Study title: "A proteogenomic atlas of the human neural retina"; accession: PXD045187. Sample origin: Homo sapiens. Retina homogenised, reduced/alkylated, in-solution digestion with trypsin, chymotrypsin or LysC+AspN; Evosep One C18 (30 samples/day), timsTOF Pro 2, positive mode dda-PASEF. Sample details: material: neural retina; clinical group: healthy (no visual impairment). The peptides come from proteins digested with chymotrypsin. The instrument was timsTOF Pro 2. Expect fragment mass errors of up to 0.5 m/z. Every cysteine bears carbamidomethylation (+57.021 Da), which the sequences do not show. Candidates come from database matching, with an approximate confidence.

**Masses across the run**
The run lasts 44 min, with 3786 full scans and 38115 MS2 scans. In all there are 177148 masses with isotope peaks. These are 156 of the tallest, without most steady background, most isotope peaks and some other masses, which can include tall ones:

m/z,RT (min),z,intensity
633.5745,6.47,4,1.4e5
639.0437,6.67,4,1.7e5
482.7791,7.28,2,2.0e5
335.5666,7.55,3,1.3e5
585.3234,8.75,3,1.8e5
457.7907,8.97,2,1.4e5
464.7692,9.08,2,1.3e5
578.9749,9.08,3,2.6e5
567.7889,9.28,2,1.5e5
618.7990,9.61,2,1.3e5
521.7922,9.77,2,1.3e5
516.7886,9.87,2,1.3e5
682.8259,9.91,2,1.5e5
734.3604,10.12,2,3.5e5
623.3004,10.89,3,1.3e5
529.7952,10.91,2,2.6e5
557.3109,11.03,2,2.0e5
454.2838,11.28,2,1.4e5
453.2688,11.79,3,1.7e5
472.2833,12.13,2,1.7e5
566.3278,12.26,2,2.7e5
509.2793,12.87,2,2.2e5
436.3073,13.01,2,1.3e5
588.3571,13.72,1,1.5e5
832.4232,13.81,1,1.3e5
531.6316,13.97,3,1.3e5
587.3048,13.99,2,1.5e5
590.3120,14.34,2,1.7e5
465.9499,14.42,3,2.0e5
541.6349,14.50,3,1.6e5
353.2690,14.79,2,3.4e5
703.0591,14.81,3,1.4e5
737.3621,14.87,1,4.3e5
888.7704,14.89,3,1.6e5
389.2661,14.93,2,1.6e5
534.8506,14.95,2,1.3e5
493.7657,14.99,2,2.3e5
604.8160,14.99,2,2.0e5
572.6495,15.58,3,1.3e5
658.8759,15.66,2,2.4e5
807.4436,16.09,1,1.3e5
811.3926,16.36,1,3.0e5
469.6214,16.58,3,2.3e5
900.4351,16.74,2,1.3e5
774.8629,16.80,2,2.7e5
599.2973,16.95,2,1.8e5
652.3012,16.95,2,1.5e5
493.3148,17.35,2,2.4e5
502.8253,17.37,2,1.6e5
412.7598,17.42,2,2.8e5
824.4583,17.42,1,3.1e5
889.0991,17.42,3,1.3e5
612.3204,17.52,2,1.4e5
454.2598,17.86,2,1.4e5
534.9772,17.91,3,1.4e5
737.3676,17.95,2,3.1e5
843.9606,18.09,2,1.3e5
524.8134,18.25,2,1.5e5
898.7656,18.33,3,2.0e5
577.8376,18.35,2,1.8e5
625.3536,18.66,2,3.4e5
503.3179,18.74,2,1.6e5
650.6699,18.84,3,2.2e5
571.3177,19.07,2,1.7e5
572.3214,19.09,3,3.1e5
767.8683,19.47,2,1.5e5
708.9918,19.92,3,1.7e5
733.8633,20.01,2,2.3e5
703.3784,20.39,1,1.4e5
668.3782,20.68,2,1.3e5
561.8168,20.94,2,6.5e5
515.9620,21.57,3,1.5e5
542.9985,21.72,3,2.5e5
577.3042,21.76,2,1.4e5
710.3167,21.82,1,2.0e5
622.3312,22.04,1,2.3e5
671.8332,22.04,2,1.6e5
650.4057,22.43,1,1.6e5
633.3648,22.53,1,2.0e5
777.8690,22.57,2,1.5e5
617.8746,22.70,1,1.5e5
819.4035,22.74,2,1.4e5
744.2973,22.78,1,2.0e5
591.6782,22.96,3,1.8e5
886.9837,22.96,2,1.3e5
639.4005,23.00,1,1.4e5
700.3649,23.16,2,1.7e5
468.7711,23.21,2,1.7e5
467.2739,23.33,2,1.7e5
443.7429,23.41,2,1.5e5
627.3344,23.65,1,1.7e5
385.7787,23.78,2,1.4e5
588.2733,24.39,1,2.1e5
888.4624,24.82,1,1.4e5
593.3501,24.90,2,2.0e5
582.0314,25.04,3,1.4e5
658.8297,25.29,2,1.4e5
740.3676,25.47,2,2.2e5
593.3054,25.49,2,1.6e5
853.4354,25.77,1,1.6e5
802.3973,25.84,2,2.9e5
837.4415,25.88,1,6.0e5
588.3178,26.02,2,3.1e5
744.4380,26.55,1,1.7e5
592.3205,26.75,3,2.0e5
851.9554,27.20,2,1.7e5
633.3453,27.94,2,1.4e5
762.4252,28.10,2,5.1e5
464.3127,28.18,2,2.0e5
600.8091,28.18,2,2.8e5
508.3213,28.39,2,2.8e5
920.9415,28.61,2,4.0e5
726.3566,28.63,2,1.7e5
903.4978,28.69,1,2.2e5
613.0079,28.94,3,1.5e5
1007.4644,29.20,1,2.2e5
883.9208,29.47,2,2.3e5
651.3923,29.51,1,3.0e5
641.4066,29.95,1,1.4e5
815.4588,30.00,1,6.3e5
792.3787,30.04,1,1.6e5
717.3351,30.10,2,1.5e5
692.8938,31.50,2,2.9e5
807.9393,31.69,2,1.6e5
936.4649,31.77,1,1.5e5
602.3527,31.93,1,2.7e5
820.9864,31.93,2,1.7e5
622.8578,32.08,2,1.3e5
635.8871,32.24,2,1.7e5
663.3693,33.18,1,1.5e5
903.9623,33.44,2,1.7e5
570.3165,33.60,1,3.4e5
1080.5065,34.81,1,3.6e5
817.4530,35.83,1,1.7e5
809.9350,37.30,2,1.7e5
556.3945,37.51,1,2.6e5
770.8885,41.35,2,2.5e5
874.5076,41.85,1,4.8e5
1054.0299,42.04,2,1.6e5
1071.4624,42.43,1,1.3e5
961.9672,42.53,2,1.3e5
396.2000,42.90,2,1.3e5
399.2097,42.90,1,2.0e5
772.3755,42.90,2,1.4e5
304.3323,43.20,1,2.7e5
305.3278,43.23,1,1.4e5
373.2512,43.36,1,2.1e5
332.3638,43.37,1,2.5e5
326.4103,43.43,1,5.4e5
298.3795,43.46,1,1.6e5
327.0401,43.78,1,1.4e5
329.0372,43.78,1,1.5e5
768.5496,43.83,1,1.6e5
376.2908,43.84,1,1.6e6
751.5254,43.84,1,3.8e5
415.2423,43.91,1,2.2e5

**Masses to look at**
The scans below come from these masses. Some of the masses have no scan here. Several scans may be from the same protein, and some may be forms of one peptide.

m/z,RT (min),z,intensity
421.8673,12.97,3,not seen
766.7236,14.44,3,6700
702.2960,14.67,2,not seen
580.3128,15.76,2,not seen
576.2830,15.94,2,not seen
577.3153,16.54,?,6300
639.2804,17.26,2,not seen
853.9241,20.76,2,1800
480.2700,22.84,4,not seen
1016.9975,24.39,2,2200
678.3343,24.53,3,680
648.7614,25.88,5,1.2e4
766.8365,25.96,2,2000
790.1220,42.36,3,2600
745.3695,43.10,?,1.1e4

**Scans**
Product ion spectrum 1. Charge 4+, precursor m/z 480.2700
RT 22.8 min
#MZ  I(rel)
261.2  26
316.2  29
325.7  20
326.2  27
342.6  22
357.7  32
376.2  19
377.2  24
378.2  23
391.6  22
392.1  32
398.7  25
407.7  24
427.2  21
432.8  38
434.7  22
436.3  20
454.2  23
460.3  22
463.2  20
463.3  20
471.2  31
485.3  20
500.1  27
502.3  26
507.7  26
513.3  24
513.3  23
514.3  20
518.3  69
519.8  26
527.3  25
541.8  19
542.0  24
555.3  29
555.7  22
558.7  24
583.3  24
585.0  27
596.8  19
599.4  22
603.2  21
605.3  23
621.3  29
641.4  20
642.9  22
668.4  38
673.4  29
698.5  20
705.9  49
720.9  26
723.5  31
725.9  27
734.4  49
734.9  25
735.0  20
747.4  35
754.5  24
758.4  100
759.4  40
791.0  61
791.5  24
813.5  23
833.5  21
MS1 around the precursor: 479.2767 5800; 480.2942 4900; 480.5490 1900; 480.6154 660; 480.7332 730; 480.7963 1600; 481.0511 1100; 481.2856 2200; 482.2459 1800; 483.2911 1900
Assignment: not identified

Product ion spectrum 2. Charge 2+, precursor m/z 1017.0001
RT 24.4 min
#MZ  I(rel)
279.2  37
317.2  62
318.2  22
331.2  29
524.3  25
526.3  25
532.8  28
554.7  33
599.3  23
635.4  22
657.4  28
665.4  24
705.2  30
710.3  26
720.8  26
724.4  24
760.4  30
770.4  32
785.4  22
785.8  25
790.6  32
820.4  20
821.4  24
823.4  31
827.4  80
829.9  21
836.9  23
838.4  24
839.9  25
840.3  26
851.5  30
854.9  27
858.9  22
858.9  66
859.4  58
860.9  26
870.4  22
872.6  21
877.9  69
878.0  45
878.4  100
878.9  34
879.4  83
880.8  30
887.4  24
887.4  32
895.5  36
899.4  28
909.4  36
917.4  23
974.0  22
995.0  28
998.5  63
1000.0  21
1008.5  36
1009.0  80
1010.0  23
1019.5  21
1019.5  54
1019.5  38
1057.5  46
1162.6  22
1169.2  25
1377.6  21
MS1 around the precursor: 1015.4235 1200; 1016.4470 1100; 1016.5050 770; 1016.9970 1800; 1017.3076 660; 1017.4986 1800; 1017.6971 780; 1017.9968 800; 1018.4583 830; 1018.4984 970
Assignment: SKTPELNLDQFHDKTPY
Reliability: 99%
Source protein: Calnexin (CANX, P27824)
Peaks accounted for: 279.2 [y2], 317.2 [b3], 526.3 [b5-17], 760.4 [y6], 770.4 [b7], 827.4 [b14^2+], 858.9 [y14^2+], 877.9 [b15^2+], 909.4 [y15^2+], 998.5 [b9], 1377.6 [y11]

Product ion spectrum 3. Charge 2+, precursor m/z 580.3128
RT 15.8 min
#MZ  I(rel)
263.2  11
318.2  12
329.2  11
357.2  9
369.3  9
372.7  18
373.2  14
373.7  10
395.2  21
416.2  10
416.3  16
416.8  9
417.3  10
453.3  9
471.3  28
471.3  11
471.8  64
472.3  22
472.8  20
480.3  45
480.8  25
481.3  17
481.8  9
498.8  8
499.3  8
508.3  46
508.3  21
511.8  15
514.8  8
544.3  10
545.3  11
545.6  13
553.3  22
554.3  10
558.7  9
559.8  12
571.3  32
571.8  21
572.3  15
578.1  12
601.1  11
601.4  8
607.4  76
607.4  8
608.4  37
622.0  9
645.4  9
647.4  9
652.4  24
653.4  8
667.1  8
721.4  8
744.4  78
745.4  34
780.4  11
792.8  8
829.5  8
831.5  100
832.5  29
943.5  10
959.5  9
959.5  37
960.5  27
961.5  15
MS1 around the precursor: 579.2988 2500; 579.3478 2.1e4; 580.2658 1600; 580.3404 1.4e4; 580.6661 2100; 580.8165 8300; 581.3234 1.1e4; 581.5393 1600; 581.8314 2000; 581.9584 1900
Assignment: SIQSHVIRGY
Reliability: 99%
Source protein: Pyridoxal kinase (PDXK, O00764)
Peaks accounted for: 329.2 [b3], 372.7 [y6^2+], 395.2 [y3], 416.3 [b4], 480.3 [y8^2+], 508.3 [y4], 553.3 [b5], 554.3 [b5 M+1], 571.3 [prec-18^2+], 607.4 [y5], 652.4 [b6], 653.4 [b6 M+1], 744.4 [y6], 745.4 [y6 M+1], 831.5 [y7], 832.5 [y7 M+1], 959.5 [y8], 960.5 [y8 M+1]

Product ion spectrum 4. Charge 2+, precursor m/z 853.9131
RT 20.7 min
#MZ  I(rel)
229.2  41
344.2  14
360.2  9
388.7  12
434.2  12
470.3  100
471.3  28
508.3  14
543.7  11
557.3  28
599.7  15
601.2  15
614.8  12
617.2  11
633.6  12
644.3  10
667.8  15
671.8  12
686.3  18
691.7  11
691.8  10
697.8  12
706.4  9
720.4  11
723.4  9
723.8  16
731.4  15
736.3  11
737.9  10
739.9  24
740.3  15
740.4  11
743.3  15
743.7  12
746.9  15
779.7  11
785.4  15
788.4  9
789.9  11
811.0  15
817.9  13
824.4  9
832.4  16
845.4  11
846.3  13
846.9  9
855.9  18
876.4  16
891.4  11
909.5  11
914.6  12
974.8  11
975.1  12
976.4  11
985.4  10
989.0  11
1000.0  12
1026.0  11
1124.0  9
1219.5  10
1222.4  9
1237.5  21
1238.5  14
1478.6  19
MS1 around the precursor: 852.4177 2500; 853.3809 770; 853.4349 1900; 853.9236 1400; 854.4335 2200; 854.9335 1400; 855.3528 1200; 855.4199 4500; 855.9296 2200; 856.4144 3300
Assignment: TIEMNKSATSSSPGSPL
Reliability: 99%
Source protein: Plasma membrane calcium-transporting ATPase 1 (ATP2B1, P20020)
Peaks accounted for: 229.2 [y2], 344.2 [b3], 470.3 [y5], 471.3 [y5 M+1], 557.3 [y6], 644.3 [y7], 731.4 [y8], 746.9 [y15^2+], 832.4 [y9], 976.4 [b9], 1219.5 [b12-18], 1237.5 [b12], 1238.5 [b12 M+1], 1478.6 [b15]

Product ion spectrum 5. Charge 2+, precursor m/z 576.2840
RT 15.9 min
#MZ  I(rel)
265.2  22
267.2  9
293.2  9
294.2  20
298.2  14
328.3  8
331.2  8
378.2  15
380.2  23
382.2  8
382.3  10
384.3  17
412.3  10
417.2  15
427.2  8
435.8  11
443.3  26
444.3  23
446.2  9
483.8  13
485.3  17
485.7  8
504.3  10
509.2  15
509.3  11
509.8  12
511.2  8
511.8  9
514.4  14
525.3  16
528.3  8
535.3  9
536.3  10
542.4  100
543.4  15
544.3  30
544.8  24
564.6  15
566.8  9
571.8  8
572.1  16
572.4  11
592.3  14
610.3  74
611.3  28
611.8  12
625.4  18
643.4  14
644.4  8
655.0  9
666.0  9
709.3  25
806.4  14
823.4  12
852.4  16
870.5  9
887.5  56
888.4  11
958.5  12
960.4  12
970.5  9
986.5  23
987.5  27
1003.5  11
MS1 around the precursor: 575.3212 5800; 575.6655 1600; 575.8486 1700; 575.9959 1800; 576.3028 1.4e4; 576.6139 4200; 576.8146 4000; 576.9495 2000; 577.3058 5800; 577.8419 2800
Assignment: SKNLVTEDVM(ox)
Reliability: 99%
Source protein: Glucose-6-phosphate isomerase (GPI, P06744)
Peaks accounted for: 265.2 [y2], 380.2 [y3], 443.3 [b4], 509.2 [y4], 525.3 [b5-17], 542.4 [b5], 543.4 [b5 M+1], 592.3 [y5-18], 610.3 [y5], 611.3 [y5 M+1], 625.4 [b6-18], 643.4 [b6], 709.3 [y6], 870.5 [b8-17], 887.5 [b8], 888.4 [b8 M+1], 986.5 [b9]

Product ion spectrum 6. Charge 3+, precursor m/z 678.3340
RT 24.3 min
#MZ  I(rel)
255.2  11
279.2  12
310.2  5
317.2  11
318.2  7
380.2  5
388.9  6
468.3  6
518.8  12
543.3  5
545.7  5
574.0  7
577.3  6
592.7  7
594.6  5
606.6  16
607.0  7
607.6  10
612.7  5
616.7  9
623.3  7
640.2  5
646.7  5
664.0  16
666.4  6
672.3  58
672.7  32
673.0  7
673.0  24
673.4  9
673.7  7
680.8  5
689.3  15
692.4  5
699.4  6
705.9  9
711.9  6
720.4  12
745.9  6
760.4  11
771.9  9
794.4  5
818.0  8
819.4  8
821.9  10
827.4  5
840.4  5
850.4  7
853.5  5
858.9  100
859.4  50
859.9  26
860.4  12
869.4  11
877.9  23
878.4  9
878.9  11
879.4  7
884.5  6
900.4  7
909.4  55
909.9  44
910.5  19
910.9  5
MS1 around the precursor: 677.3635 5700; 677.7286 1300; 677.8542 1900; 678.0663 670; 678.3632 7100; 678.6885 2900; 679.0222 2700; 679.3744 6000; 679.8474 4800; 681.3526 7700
Same neutral mass as scan 2, in a different charge state and at about the same time. The peaks in common include that scan's b3, b14^2+, b15^2+, y2, y6, y14^2+ and y15^2+.
Assignment: SKTPELNLDQFHDKTPY
Reliability: 99%
Source protein: Calnexin (CANX, P27824)
Peaks accounted for: 279.2 [y2], 317.2 [b3], 380.2 [y3], 543.3 [b5], 623.3 [y5], 672.3 [prec-18^3+], 689.3 [y11^2+], 705.9 [b12^2+], 745.9 [y12^2+], 760.4 [y6], 827.4 [b14^2+], 858.9 [y14^2+], 877.9 [b15^2+], 909.4 [y15^2+]

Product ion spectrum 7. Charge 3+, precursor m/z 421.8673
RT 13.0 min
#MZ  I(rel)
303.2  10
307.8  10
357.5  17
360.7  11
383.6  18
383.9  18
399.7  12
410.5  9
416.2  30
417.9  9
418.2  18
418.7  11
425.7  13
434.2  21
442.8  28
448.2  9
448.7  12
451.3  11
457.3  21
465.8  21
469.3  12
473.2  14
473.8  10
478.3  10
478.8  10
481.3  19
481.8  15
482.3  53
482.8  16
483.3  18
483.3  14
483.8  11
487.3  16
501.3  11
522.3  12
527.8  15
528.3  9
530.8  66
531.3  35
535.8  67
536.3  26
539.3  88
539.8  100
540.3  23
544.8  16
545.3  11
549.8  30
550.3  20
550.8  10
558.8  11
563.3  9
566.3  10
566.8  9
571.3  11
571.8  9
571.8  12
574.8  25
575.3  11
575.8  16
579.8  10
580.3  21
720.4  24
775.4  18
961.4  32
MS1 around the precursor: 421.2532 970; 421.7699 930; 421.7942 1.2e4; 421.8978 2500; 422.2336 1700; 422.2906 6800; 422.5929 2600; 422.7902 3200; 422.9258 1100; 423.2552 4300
Assignment: DANKDRFNHF
Reliability: 99%
Source protein: Glucose-6-phosphate isomerase (GPI, P06744)
Peaks accounted for: 303.2 [y2], 360.7 [y5^2+], 418.2 [y6^2+], 481.3 [b8^2+], 482.3 [y7^2+], 539.3 [y8^2+], 549.8 [b9^2+], 574.8 [y9^2+], 720.4 [y5], 961.4 [b8]

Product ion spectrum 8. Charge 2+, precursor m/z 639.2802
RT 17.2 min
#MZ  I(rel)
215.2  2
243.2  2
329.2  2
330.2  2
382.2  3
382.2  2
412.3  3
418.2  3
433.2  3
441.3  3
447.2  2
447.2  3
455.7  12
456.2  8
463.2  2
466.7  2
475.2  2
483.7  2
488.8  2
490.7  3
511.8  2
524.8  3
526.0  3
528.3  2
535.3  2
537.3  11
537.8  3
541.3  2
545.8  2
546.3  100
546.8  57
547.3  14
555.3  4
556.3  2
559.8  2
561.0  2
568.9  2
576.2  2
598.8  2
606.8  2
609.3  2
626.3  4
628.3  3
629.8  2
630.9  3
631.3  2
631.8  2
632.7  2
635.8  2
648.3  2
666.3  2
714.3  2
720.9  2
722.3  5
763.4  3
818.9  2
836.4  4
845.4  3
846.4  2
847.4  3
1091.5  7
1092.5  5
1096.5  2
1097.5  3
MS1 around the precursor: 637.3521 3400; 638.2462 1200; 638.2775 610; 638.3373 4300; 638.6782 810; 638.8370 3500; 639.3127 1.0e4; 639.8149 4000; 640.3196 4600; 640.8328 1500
Assignment: GEPGTNGQHAFY
Reliability: 95%
Source protein: Glucose-6-phosphate isomerase (GPI, P06744)
Peaks accounted for: 329.2 [y2], 382.2 [y3-18], 537.3 [y4], 546.3 [y10^2+], 648.3 [y5-17], 722.3 [y6], 836.4 [y7], 1091.5 [y10], 1092.5 [y10 M+1], 1096.5 [b11]

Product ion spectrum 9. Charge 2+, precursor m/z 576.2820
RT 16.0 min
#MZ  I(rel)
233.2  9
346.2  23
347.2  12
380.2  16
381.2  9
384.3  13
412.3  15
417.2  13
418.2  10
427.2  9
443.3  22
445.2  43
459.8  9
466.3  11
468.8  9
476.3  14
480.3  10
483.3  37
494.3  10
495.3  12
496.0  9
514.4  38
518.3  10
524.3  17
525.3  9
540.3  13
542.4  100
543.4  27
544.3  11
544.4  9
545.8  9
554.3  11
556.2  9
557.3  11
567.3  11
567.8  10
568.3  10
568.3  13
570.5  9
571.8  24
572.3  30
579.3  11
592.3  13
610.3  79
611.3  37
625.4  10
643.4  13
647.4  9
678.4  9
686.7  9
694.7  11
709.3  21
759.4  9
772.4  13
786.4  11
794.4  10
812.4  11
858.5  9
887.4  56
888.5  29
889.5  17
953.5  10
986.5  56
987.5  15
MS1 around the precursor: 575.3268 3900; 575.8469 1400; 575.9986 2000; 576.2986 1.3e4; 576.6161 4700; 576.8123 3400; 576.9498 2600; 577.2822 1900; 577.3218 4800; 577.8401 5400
The same precursor as scan 5 and at about the same time. The peaks in common include scan 5's b4, b5, b6, b8, b9, y3, y5 and y6.
Assignment: SKNLVTEDVM(ox)
Reliability: 99%
Source protein: Glucose-6-phosphate isomerase (GPI, P06744)
Peaks accounted for: 380.2 [y3], 443.3 [b4], 524.3 [b5-18], 542.4 [b5], 543.4 [b5 M+1], 567.3 [prec-18^2+], 592.3 [y5-18], 610.3 [y5], 611.3 [y5 M+1], 625.4 [b6-18], 643.4 [b6], 709.3 [y6], 772.4 [b7], 887.4 [b8], 888.5 [b8 M+1], 986.5 [b9], 987.5 [b9 M+1]

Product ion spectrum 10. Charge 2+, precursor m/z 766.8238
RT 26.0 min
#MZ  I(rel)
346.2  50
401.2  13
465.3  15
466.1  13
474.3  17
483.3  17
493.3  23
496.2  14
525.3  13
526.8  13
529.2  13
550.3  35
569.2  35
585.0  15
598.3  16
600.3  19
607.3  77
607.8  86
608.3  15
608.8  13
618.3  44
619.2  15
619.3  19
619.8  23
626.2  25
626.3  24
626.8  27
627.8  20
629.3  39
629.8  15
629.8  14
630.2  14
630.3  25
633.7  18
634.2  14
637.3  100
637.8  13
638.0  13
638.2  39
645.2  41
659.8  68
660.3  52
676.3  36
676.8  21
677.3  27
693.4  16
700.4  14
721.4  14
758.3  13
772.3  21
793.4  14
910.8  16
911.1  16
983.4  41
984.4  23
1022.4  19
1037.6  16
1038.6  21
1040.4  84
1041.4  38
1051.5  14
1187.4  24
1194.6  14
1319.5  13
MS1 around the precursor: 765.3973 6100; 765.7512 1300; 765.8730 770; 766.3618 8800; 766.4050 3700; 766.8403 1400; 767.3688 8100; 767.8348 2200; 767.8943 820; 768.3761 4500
Assignment: TIMFGPDKCGEDY
Reliability: 99%
Source protein: Calnexin (CANX, P27824)
Peaks accounted for: 346.2 [b3], 465.3 [a4], 483.3 [y4 or y8-18^2+], 493.3 [b4], 550.3 [b5], 659.8 [y11^2+], 676.3 [b12^2+], 983.4 [y8], 984.4 [y8 M+1], 1022.4 [y9-18], 1040.4 [y9], 1041.4 [y9 M+1], 1187.4 [y10]

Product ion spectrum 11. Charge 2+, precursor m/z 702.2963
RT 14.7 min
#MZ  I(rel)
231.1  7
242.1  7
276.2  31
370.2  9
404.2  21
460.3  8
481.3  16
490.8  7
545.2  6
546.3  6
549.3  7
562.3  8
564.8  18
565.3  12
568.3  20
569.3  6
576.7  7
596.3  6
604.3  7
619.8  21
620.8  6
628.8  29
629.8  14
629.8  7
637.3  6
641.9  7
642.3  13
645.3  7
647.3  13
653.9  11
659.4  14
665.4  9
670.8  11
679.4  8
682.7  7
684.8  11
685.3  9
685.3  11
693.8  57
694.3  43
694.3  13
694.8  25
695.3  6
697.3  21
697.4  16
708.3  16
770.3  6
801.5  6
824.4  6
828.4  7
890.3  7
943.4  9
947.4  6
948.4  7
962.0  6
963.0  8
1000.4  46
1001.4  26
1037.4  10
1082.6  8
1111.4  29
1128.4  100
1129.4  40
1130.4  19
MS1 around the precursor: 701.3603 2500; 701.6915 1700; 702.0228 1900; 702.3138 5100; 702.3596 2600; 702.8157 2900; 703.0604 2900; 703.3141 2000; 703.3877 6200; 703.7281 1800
Assignment: FQQGDMESNGKY
Reliability: 99%
Source protein: Glucose-6-phosphate isomerase (GPI, P06744)
Peaks accounted for: 276.2 [b2], 404.2 [b3], 481.3 [y4], 564.8 [y10^2+], 568.3 [y5], 569.3 [y5 M+1], 619.8 [y11-18^2+], 628.8 [y11^2+], 697.3 [y6], 828.4 [y7], 943.4 [y8], 1000.4 [y9], 1001.4 [y9 M+1], 1037.4 [b9], 1111.4 [y10-17], 1128.4 [y10], 1129.4 [y10 M+1]

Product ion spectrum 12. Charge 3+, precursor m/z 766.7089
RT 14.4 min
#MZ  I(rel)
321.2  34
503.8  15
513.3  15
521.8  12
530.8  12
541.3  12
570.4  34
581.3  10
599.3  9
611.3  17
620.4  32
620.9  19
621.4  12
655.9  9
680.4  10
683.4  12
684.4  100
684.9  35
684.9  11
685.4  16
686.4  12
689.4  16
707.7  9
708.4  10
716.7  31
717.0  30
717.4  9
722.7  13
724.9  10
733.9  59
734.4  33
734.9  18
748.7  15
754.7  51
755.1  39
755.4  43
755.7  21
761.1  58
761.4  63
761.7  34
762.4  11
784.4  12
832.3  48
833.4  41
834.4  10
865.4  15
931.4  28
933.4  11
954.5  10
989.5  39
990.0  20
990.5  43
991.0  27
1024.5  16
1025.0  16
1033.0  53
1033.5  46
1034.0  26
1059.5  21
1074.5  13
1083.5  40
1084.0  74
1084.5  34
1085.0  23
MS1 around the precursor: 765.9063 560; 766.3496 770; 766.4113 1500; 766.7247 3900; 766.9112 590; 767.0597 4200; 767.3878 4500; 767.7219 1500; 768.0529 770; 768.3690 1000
Assignment: AKKIEPELDGSAQVTSHDASTN
Reliability: 90%
Source protein: Glucose-6-phosphate isomerase (GPI, P06744)
Peaks accounted for: 321.2 [y3], 541.3 [b10^2+], 570.4 [b5], 611.3 [b12-18^2+], 620.4 [b12^2+], 684.4 [b13^2+], 724.9 [b14-18^2+], 733.9 [b14^2+], 761.1 [prec-18^3+], 784.4 [b15^2+], 832.3 [y8], 931.4 [y9], 989.5 [b19^2+], 1024.5 [b9], 1033.0 [b20^2+], 1059.5 [y10], 1084.0 [b21^2+]

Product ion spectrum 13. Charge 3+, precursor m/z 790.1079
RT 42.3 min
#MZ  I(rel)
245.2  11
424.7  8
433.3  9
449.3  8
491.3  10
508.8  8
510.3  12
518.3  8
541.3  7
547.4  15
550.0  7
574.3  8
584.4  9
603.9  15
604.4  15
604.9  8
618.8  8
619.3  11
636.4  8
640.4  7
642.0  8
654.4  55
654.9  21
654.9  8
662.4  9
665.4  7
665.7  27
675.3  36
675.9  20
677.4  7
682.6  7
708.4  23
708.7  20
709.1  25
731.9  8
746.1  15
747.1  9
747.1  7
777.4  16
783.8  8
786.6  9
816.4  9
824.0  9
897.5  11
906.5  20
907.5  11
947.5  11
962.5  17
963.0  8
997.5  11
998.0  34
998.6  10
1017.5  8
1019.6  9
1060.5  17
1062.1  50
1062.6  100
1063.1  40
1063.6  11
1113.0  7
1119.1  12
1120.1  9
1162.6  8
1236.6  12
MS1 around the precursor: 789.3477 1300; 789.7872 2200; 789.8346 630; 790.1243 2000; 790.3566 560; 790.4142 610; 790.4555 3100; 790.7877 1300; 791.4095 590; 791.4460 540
Assignment: KEKVVPLADIITPNQFEAELL isolated at M+1
Reliability: 80%
Other candidates: KEKVVPLADIITPN(deam)QFEAELL 15%
Source protein: Pyridoxal kinase (PDXK, O00764)
Peaks accounted for (top candidate): 245.2 [y2], 433.3 [b8^2+], 547.4 [b10^2+], 574.3 [y5], 584.4 [b5], 603.9 [b11^2+], 654.4 [b12^2+], 665.4 [b18^3+], 777.4 [b7-17], 824.0 [b15^2+], 897.5 [b16^2+], 998.0 [b18^2+], 1060.5 [y9], 1062.6 [b19^2+], 1119.1 [b20^2+]

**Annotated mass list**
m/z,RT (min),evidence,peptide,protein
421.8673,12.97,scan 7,DANKDRFNHF,GPI
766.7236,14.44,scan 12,AKKIEPELDGSAQVTSHDASTN,GPI
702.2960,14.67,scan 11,FQQGDMESNGKY,GPI
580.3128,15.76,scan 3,SIQSHVIRGY,PDXK
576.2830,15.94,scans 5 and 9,SKNLVTEDVM(ox),GPI
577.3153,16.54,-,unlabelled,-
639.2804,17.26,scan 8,GEPGTNGQHAFY,GPI
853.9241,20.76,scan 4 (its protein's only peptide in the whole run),TIEMNKSATSSSPGSPL,ATP2B1 (rests on one peptide)
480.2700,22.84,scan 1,unlabelled,-
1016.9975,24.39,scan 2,SKTPELNLDQFHDKTPY,CANX
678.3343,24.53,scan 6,SKTPELNLDQFHDKTPY,CANX
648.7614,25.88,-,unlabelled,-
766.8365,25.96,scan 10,TIMFGPDKCGEDY,CANX
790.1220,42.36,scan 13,KEKVVPLADIITPNQFEAELL isolated at M+1 (uncertain),PDXK
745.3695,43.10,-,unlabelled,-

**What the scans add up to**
- Scans 2, 6 and 10: 2 peptides of Calnexin (CANX, P27824). These scans cover residues 169-198 of its 592 residues.
- Scans 3 and 13: 2 peptides of Pyridoxal kinase (PDXK, O00764). These scans cover residues 9-18 and 137-157 of its 312 residues.
- Scans 5, 7, 8, 9, 11 and 12: 5 peptides of Glucose-6-phosphate isomerase (GPI, P06744). These scans cover residues 31-40, 56-65, 352-363, 381-392 and 522-543 of its 558 residues.